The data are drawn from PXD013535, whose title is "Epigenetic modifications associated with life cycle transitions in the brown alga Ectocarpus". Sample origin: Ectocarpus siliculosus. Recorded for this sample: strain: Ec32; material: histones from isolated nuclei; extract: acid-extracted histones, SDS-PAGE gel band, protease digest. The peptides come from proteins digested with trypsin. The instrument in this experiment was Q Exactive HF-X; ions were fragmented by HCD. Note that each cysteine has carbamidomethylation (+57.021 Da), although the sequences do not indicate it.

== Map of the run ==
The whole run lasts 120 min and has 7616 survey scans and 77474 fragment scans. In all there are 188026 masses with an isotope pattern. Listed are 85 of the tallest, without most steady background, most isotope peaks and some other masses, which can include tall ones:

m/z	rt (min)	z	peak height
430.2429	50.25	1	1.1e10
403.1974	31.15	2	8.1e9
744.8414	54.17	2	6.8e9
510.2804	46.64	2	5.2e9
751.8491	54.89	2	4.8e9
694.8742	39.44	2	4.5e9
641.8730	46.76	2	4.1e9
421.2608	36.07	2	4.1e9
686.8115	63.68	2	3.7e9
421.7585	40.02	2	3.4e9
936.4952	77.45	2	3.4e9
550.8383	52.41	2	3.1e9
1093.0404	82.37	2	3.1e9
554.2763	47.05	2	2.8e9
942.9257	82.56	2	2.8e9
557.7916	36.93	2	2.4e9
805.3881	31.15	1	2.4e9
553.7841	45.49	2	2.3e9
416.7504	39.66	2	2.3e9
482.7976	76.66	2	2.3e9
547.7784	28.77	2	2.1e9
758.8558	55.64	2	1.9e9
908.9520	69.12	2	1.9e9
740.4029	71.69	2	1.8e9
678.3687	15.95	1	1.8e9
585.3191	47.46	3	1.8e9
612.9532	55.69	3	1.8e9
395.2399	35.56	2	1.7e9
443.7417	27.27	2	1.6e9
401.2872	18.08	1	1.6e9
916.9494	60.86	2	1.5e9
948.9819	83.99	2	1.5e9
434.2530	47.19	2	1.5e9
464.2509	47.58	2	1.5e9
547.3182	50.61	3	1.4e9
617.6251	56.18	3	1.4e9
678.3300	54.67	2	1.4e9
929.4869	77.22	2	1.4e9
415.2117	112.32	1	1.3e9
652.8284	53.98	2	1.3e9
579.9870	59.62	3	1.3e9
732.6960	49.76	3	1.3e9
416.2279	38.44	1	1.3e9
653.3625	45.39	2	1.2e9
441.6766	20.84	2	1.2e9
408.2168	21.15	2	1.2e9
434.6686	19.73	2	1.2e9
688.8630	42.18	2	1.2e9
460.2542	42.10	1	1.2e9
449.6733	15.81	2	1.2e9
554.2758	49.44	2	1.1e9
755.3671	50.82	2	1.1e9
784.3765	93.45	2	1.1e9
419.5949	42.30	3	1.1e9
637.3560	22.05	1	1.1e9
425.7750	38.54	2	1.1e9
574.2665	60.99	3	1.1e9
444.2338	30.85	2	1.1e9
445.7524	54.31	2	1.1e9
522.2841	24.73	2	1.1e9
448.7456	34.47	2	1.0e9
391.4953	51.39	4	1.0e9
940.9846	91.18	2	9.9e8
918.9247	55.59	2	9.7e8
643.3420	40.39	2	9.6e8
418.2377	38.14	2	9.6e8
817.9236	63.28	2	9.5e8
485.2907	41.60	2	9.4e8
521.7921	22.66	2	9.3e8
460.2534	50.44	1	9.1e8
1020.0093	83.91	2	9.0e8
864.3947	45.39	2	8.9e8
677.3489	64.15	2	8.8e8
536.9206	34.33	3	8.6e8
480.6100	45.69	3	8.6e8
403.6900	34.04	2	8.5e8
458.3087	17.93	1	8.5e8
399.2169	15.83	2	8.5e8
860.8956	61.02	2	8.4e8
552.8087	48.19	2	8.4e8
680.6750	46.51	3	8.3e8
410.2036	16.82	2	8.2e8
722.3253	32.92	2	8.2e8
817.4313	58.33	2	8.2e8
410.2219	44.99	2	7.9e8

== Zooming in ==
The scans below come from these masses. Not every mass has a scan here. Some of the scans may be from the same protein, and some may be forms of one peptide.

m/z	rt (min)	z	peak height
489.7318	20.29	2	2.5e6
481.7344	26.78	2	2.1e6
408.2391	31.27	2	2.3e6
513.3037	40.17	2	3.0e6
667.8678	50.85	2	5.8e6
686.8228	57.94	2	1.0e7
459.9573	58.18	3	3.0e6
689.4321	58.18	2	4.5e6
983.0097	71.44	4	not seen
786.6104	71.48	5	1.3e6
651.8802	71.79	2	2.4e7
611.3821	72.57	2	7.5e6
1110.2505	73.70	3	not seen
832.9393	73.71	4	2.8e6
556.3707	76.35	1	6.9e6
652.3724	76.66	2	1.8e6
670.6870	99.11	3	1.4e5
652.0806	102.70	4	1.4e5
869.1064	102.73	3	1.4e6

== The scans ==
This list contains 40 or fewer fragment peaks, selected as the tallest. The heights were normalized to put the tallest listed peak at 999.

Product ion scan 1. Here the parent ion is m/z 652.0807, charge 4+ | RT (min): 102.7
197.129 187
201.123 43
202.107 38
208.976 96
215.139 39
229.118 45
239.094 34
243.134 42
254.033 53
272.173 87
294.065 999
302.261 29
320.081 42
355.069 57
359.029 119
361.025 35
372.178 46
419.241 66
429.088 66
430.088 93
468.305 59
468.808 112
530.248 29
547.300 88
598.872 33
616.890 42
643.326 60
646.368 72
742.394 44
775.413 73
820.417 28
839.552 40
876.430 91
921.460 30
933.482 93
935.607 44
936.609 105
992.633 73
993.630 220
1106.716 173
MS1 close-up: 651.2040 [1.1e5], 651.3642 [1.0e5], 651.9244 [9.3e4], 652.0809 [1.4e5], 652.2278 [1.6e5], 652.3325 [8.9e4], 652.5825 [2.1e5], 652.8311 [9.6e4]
Peptide matches:
  SAIEELVVELETSSGQGTEVQFPR, 0.90
Protein: Plastid lipid-associated protein/fibrillin conserved domain-containing protein (Esi_0161_0040, D7FLU6)
Ions assigned:
272.173: y2
419.241: y3
530.248: b5
547.300: y4
643.326: b6
646.368: y5
742.394: b7
775.413: y6
933.482: y8

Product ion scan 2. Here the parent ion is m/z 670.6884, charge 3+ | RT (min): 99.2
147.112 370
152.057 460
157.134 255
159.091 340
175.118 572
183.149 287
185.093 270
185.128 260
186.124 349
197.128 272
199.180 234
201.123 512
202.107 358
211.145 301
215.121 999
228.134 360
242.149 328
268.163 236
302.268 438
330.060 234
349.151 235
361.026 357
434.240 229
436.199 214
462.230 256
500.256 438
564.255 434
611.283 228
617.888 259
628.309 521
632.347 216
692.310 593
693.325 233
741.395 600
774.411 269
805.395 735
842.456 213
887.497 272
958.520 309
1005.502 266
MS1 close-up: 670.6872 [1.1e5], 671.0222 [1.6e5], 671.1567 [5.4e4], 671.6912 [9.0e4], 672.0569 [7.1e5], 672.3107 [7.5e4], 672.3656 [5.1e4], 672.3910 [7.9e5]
Peptide matches:
  FSNLLGPIYSILQQNM(ox)R, 0.99
Protein: Cyclic nucleotide-binding domain-containing protein (Esi_0090_0004, D8LTW1)
Ions assigned:
175.118: y1
268.163: int(LGP)
349.151: b3
434.240: a4
436.199: y3
462.230: b4
500.256: y4-CH4SO
564.255: y4
632.347: b6
692.310: y5
741.395: y6-CH4SO
805.395: y6
1005.502: y8

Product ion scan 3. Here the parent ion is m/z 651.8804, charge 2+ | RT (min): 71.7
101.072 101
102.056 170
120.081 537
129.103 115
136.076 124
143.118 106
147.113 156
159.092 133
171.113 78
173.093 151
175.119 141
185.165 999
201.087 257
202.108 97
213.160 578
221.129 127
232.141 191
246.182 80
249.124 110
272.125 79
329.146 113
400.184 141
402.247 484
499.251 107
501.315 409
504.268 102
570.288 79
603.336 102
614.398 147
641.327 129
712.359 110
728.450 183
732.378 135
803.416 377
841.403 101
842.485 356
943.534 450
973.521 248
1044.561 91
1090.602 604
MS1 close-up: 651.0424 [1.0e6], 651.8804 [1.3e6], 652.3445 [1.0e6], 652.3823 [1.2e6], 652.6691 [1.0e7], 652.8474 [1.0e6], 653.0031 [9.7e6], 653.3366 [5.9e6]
Peptide matches:
  LVFTNNLVGLGR, 0.99
Protein: Plastid lipid-associated protein/fibrillin conserved domain-containing protein (Esi_0161_0040, D7FLU6)
Ions assigned:
120.081: immonium F
143.118: int(GL-CO)
171.113: int(GL)
175.119: y1
185.165: a2
213.160: b2
221.129: int(FT-CO)
232.141: y2
249.124: int(FT)
402.247: y4
501.315: y5
614.398: y6
728.450: y7
842.485: y8
943.534: y9
1090.602: y10
Probably mixed in: AEQAVAAAEAAGIAEVEEVK (3+), giving y1 147.113, b2 201.087, y2 246.182, b3 329.146, b4 400.184, b5 499.251, y4 504.268, b6 570.288, y5 603.336, b7 641.327, b8 712.359, y6 732.378, y7 803.416, b9 841.403, y9 973.521, y10 1044.561

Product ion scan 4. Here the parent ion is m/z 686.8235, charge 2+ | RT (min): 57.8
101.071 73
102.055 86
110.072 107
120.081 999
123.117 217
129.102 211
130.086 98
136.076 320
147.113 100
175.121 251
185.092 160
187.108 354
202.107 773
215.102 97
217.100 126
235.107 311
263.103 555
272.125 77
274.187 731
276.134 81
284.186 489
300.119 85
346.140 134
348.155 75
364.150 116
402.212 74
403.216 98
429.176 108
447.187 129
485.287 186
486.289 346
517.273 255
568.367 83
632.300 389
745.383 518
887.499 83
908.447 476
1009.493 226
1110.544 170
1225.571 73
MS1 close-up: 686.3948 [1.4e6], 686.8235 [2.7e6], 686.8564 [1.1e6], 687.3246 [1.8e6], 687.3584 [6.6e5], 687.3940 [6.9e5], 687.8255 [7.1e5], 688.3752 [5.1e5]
Peptide matches:
  FDTTYLDQDVR, 0.99
Protein: Plastid lipid-associated protein/fibrillin conserved domain-containing protein (Esi_0161_0040, D7FLU6)
Ions assigned:
101.071: immonium Q
120.081: immonium F
136.076: immonium Y
175.121: y1
187.108: int(DV-CO)
215.102: int(DV)
235.107: a2
263.103: b2
274.187: y2
346.140: b3-H2O
364.150: b3
447.187: b4-H2O
517.273: y4
632.300: y5
745.383: y6
908.447: y7
1009.493: y8
1110.544: y9
1225.571: y10

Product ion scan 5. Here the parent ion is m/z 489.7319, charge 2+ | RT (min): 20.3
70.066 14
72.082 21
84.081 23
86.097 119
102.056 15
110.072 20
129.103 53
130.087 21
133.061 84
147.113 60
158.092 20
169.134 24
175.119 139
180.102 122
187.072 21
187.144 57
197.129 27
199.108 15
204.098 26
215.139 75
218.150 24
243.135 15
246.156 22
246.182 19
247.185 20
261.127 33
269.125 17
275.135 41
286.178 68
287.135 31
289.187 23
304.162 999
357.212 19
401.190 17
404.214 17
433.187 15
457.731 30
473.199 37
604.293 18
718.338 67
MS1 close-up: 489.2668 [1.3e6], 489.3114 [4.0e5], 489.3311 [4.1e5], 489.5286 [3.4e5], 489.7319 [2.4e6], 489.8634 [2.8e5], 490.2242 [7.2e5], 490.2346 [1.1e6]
Peptide matches:
  LM(ox)NAEDAAK, 0.99
Protein: Plastid lipid-associated protein/fibrillin conserved domain-containing protein (Esi_0161_0040, D7FLU6)
Ions assigned:
84.081: immonium K-NH3
86.097: immonium L/I
102.056: immonium E
129.103: y1-H2O
130.087: y1-NH3
147.113: y1
197.129: b2-CH4SO
218.150: y2
261.127: b2
289.187: y3
401.190: y8-CH4SO++
404.214: y4
433.187: y8++
457.731: precursor-CH4SO++
604.293: y6
718.338: y7

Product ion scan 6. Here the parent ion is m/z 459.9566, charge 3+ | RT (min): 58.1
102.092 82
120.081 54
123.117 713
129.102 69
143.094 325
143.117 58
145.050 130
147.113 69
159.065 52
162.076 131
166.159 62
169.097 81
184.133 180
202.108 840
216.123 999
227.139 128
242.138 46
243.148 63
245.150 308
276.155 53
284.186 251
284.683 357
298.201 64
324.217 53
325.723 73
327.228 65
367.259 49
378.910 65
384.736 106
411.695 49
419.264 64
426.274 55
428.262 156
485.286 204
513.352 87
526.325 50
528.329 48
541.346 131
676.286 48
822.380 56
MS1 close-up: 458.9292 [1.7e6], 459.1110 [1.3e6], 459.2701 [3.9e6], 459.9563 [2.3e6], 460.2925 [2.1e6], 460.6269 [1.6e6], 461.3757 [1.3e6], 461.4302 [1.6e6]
Peptide matches:
  RSLALPALQPLAK, 0.90
Protein: Plastid lipid-associated protein/fibrillin conserved domain-containing protein (Esi_0161_0040, D7FLU6)
Ions assigned:
129.102: y1-H2O
147.113: y1
378.910: y11+++
419.264: y8++
428.262: b4
513.352: a5
541.346: b5

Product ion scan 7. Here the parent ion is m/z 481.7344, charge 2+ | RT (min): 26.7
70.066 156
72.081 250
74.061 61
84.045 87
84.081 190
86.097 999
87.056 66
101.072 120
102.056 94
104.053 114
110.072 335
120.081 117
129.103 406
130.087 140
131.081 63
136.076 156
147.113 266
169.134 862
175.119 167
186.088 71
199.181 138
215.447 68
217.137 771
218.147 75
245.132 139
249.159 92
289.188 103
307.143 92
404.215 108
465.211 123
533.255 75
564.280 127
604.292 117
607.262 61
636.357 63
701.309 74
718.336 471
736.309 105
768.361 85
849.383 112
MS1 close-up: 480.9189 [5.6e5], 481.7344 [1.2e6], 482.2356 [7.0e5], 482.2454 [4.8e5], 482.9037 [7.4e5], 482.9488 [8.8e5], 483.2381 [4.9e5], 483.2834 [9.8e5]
Compared with scan 5, the neutral mass is about 16.00 Da lighter. Shared peaks include that scan's y1, y2, y3, y4, y6 and y7. Shifted by that mass: that scan's b2 to 245.132.
Peptide matches:
  LMNAEDAAK, 0.99
Protein: Plastid lipid-associated protein/fibrillin conserved domain-containing protein (Esi_0161_0040, D7FLU6)
Ions assigned:
84.045: immonium E-H2O
84.081: immonium K-NH3
86.097: immonium L/I
87.056: immonium N
102.056: immonium E
104.053: immonium M
129.103: y1-H2O
130.087: y1-NH3
147.113: y1
186.088: int(NA)
217.137: a2
218.147: y2
245.132: b2
289.188: y3
404.215: y4
533.255: y5
604.292: y6
701.309: y7-NH3
718.336: y7
849.383: y8

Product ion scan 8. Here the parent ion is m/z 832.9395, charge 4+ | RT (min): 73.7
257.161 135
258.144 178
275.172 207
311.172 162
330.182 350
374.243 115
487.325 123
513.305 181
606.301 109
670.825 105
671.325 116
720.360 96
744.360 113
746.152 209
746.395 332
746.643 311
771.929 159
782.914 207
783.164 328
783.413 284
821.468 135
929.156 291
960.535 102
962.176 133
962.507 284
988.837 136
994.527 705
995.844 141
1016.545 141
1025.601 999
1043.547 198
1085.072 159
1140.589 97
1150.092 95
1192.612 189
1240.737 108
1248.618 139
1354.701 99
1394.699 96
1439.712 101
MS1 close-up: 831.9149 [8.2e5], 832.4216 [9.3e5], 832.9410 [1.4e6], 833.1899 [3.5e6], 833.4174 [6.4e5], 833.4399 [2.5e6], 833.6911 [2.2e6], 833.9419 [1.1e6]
Peptide matches:
  VTFPVNFNIQHNFEVSSQSKPAQIELVQK, 0.90
Protein: Plastid lipid-associated protein/fibrillin conserved domain-containing protein (Esi_0161_0040, D7FLU6)
Ions assigned:
257.161: y2-H2O
258.144: y2-NH3
275.172: y2
311.172: int(PVN)
330.182: b3-H2O
374.243: y3
487.325: y4
513.305: y9++
771.929: y14++
782.914: y27++++
783.164: y27++++ iso1
783.413: y27++++ iso2
821.468: y15++
929.156: y24+++
962.176: y25+++
962.507: y25+++ iso1
994.527: y26+++
1016.545: y18++
1025.601: y9
1043.547: y27+++
1085.072: y19++
1140.589: y20-NH3++
1240.737: y11
1394.699: b12-NH3

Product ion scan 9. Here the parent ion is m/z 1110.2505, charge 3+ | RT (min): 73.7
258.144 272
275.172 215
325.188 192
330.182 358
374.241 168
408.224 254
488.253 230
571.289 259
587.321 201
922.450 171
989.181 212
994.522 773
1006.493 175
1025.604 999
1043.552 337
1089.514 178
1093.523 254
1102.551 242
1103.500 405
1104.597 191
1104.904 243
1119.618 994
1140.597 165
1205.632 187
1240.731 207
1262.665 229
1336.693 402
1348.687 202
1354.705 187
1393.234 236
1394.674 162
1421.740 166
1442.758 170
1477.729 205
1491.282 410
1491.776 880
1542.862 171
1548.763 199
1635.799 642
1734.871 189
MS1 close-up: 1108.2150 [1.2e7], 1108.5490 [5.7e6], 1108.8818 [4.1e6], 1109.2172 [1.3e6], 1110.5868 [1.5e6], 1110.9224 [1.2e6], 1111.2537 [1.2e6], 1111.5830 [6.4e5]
The same neutral mass as scan 8, in a different charge state and at about the same time. Shared peaks include scan 8's y2, y3, y9, y11, y26+++ and y27+++.
Peptide matches:
  VTFPVNFNIQHNFEVSSQSKPAQIELVQK, 0.90
Protein: Plastid lipid-associated protein/fibrillin conserved domain-containing protein (Esi_0161_0040, D7FLU6)
Ions assigned:
258.144: y2-NH3
275.172: y2
330.182: b3-H2O
374.241: y3
994.522: y26+++
1025.604: y9
1043.552: y27+++
1140.597: y20-NH3++
1240.731: y11
1262.665: y22++
1348.687: b24-NH3++
1393.234: y24++
1442.758: y25++
1491.282: y26++
1491.776: y26++ iso1
1542.862: y14

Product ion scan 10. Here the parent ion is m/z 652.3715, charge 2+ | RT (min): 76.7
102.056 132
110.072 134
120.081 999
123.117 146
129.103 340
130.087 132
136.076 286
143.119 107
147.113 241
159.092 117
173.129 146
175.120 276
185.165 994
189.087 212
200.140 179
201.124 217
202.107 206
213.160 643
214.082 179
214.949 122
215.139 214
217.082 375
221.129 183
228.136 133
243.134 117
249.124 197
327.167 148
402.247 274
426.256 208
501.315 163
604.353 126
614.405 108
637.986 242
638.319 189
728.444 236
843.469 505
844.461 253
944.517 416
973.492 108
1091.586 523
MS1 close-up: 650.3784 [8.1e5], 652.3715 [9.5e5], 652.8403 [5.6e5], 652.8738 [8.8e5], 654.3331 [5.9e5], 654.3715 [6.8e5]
Compared with scan 3, this peptide measures about 0.98 Da heavier. Shared peaks include that scan's b2, y1, y4, y5, y6 and y7. Moved by the same mass: that scan's y8 to 843.469, y9 to 944.517, y10 to 1091.586.
Peptide matches:
  LVFTN(deam)NLVGLGR, 0.98
Protein: Plastid lipid-associated protein/fibrillin conserved domain-containing protein (Esi_0161_0040, D7FLU6)
Ions assigned:
120.081: immonium F
175.120: y1
185.165: a2
189.087: int(TN(deam)-CO)
200.140: int(NL-CO)
213.160: b2
217.082: int(TN(deam))
221.129: int(FT-CO)
228.136: int(NL)
249.124: int(FT)
402.247: y4
501.315: y5
614.405: y6
728.444: y7
843.469: y8
944.517: y9
1091.586: y10

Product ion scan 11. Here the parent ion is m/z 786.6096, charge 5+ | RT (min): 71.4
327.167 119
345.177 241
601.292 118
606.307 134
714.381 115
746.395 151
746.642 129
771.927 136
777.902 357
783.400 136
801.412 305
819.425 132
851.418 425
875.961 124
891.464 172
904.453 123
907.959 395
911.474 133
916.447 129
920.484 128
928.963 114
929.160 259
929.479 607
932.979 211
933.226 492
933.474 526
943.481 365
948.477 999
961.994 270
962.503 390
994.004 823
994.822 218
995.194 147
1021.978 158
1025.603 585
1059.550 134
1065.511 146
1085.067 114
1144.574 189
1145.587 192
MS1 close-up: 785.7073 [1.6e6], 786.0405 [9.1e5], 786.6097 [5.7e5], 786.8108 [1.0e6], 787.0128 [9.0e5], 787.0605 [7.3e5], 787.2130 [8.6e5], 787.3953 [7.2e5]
Compared with scan 8, the neutral mass is about 600.28 Da heavier. The peaks in common include that scan's y9, y14++, y19++ and y24+++.
Peptide matches:
  TVEDRVTFPVNFNIQHNFEVSSQSKPAQIELVQK, 0.60
Protein: Plastid lipid-associated protein/fibrillin conserved domain-containing protein (Esi_0161_0040, D7FLU6), if the peptide is right
Ions assigned:
601.292: b5
771.927: y14++
783.400: b7-H2O
801.412: b7
920.484: a8
929.160: y24+++
948.477: b8
1025.603: y9
1085.067: y19++
1144.574: b19++

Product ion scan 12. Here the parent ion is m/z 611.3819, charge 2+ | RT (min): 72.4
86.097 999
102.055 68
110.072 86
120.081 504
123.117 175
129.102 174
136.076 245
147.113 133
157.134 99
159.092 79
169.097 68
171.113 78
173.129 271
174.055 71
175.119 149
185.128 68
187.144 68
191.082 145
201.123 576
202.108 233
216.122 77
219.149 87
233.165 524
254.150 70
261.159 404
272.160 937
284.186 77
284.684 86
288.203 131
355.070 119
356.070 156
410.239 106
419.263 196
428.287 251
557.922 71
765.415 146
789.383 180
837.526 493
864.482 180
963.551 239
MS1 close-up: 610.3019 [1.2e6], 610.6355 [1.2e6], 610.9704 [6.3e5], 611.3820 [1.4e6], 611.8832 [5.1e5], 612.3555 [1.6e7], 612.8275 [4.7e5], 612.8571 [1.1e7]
Against scan 6, this peptide measures about 156.10 Da lighter. Recurring here: scan 6's y1 and y8++. Shifted by that mass: that scan's b4 to 272.160 (b3 here).
Peptide matches:
  SLALPALQPLAK, 0.90
Protein: Plastid lipid-associated protein/fibrillin conserved domain-containing protein (Esi_0161_0040, D7FLU6)
Ions assigned:
86.097: immonium L/I
129.102: y1-H2O
147.113: y1
157.134: int(LA-CO)
169.097: int(PA)
173.129: a2
185.128: int(LA)
201.123: b2
254.150: b3-H2O
272.160: b3
410.239: int(PALQ)
419.263: y8++
428.287: y4
837.526: y8

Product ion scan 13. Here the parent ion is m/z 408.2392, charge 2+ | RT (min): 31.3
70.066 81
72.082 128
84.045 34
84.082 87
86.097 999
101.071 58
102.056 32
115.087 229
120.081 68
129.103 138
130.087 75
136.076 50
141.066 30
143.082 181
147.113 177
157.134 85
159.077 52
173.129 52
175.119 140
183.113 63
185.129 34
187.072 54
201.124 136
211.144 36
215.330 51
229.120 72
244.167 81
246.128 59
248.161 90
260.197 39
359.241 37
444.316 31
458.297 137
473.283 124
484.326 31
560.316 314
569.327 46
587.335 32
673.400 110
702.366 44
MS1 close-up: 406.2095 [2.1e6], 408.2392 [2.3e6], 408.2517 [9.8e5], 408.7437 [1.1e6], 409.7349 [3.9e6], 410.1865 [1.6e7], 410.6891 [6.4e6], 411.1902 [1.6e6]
Peptide matches:
  AALSNALR, 0.80
Protein: Cyclic nucleotide-binding domain-containing protein (Esi_0090_0004, D8LTW1), if the peptide is right
Ions assigned:
86.097: immonium L/I
115.087: a2
143.082: b2
157.134: int(AL-CO)
173.129: int(LS-CO)
175.119: y1
183.113: int(LS-H2O)
185.129: int(AL)
201.124: int(LS)
359.241: y3
473.283: y4
560.316: y5
673.400: y6

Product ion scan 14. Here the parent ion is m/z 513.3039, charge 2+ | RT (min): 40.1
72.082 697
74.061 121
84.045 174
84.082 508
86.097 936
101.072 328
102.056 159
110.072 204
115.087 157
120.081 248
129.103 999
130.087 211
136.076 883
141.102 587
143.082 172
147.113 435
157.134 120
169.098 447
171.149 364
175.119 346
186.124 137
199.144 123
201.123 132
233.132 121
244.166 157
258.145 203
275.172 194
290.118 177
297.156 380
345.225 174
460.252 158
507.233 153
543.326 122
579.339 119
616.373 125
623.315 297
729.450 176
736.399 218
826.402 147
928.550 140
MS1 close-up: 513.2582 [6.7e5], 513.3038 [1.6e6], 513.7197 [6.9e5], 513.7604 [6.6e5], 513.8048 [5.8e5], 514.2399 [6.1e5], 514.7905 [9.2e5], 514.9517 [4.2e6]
Peptide matches:
  PAQIELVQK, 0.99
Protein: Plastid lipid-associated protein/fibrillin conserved domain-containing protein (Esi_0161_0040, D7FLU6)
Ions assigned:
72.082: immonium V
84.045: immonium E-H2O
84.082: immonium K-NH3
86.097: immonium L/I
101.072: immonium Q
102.056: immonium E
129.103: y1-H2O
130.087: y1-NH3
141.102: a2
147.113: y1
169.098: b2
244.166: y4++
258.145: y2-NH3
275.172: y2
297.156: b3
616.373: y5
729.450: y6
928.550: y8

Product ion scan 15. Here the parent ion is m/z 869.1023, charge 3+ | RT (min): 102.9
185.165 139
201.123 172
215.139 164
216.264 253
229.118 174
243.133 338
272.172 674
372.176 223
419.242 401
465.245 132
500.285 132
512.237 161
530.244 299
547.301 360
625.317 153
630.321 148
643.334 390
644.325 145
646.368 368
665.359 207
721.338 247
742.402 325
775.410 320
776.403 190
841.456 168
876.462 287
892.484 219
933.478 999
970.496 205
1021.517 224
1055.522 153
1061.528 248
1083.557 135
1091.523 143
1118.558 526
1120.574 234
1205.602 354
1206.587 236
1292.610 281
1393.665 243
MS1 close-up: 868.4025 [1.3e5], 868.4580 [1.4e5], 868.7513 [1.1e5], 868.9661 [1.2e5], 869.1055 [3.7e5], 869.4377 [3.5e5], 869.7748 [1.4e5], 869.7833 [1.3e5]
The same neutral mass as scan 1, in a different charge state and at about the same time. The peaks in common include that scan's b6, b7, y2, y3, y4, y5, y6 and y8.
Peptide matches:
  SAIEELVVELETSSGQGTEVQFPR, 0.99
Protein: Plastid lipid-associated protein/fibrillin conserved domain-containing protein (Esi_0161_0040, D7FLU6)
Ions assigned:
201.123: int(VE-CO)
215.139: int(IE-CO)
229.118: int(VE)
243.133: int(IE)
272.172: y2
372.176: int(IEE)
419.242: y3
512.237: b5-H2O
530.244: b5
547.301: y4
625.317: b6-H2O
643.334: b6
646.368: y5
742.402: b7
775.410: y6
841.456: b8
876.462: y7
933.478: y8
970.496: b9
1061.528: y9
1118.558: y10
1205.602: y11
1292.610: y12
1393.665: y13

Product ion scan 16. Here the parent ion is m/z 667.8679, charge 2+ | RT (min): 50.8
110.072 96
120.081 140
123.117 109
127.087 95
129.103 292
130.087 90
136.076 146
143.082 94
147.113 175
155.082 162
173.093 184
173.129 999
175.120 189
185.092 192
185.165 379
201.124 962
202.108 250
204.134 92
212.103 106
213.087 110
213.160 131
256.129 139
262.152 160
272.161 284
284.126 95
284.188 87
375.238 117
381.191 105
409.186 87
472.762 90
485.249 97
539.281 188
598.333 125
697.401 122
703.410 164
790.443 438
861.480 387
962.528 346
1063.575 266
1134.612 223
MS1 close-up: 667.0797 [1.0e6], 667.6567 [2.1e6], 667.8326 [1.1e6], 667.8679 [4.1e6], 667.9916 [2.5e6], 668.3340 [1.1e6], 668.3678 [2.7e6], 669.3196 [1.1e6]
Peptide matches:
  SLATTASSQILSR, 0.99
Protein: Cyclic nucleotide-binding domain-containing protein (Esi_0090_0004, D8LTW1)
Ions assigned:
155.082: int(AT-H2O)
173.093: int(AT)
173.129: a2
175.120: y1
201.124: b2
262.152: y2
272.161: b3
375.238: y3
472.762: y9-H2O++
703.410: y6
790.443: y7
861.480: y8
962.528: y9
1063.575: y10
1134.612: y11

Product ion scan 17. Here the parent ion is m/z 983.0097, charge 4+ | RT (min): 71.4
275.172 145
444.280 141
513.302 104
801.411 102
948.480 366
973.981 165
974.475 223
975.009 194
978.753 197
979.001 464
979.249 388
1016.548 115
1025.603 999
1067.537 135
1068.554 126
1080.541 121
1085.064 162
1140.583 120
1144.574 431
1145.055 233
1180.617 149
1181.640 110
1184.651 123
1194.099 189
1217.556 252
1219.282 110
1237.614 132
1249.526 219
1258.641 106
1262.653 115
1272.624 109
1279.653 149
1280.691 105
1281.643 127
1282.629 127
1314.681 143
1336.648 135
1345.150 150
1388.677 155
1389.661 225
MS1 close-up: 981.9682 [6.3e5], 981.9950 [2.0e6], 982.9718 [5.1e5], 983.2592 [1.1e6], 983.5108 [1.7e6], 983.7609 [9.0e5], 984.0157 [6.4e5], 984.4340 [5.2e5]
Against scan 9, the neutral mass is about 600.28 Da heavier. Recurring here: scan 9's y2, y9 and y22++.
Peptide matches:
  TVEDRVTFPVNFNIQHNFEVSSQSKPAQIELVQK, 0.90
Protein: Plastid lipid-associated protein/fibrillin conserved domain-containing protein (Esi_0161_0040, D7FLU6)
Ions assigned:
275.172: y2
513.302: y9++
801.411: b7
948.480: b8
978.753: precursor-NH3++++
979.001: precursor-NH3++++ iso1
979.249: precursor-NH3++++ iso2
1016.548: y18++
1025.603: y9
1067.537: b28+++
1085.064: y19++
1140.583: y20-NH3++
1144.574: b19++
1194.099: b20++
1237.614: b21++
1258.641: b11
1262.653: y22++
1272.624: b22-NH3++
1336.648: b23-NH3++
1345.150: b23++
1388.677: b24++

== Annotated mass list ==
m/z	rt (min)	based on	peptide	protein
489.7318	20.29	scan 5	LM(ox)NAEDAAK	Plastid lipid-associated protein/fibrillin conserved domain-containing protein (D7FLU6)
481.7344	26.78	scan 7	LMNAEDAAK	Plastid lipid-associated protein/fibrillin conserved domain-containing protein (D7FLU6)
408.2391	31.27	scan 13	AALSNALR (uncertain)	Cyclic nucleotide-binding domain-containing protein (D8LTW1), if the peptide is right
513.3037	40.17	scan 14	PAQIELVQK	Plastid lipid-associated protein/fibrillin conserved domain-containing protein (D7FLU6)
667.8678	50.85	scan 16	SLATTASSQILSR	Cyclic nucleotide-binding domain-containing protein (D8LTW1)
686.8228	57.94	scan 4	FDTTYLDQDVR	Plastid lipid-associated protein/fibrillin conserved domain-containing protein (D7FLU6)
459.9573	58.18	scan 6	RSLALPALQPLAK	Plastid lipid-associated protein/fibrillin conserved domain-containing protein (D7FLU6)
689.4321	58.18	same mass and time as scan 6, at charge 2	RSLALPALQPLAK	Plastid lipid-associated protein/fibrillin conserved domain-containing protein (D7FLU6)
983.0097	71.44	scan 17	TVEDRVTFPVNFNIQHNFEVSSQSKPAQIELVQK	Plastid lipid-associated protein/fibrillin conserved domain-containing protein (D7FLU6)
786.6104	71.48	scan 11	TVEDRVTFPVNFNIQHNFEVSSQSKPAQIELVQK (uncertain)	Plastid lipid-associated protein/fibrillin conserved domain-containing protein (D7FLU6), if the peptide is right
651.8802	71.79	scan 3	LVFTNNLVGLGR	Plastid lipid-associated protein/fibrillin conserved domain-containing protein (D7FLU6)
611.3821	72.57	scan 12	SLALPALQPLAK	Plastid lipid-associated protein/fibrillin conserved domain-containing protein (D7FLU6)
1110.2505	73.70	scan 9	VTFPVNFNIQHNFEVSSQSKPAQIELVQK	Plastid lipid-associated protein/fibrillin conserved domain-containing protein (D7FLU6)
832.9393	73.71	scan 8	VTFPVNFNIQHNFEVSSQSKPAQIELVQK	Plastid lipid-associated protein/fibrillin conserved domain-containing protein (D7FLU6)
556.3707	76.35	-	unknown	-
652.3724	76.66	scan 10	LVFTN(deam)NLVGLGR	Plastid lipid-associated protein/fibrillin conserved domain-containing protein (D7FLU6)
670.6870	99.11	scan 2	FSNLLGPIYSILQQNM(ox)R	Cyclic nucleotide-binding domain-containing protein (D8LTW1)
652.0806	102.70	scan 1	SAIEELVVELETSSGQGTEVQFPR	Plastid lipid-associated protein/fibrillin conserved domain-containing protein (D7FLU6)
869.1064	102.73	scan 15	SAIEELVVELETSSGQGTEVQFPR	Plastid lipid-associated protein/fibrillin conserved domain-containing protein (D7FLU6)

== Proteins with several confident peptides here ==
- Scans 1, 3, 4, 5, 6, 7, 8, 9, 10, 12, 14, 15 and 17: 9 peptides of Plastid lipid-associated protein/fibrillin conserved domain-containing protein (Esi_0161_0040, D7FLU6). These scans cover residues 106-129, 140-151, 201-234, 238-259 and 265-275 of its 291 residues. Scan 11 may belong here too.
- Scans 2 and 16: 2 peptides of Cyclic nucleotide-binding domain-containing protein (Esi_0090_0004, D8LTW1). These scans cover residues 280-292 and 403-419 of its 444 residues. Scan 13 may belong here too.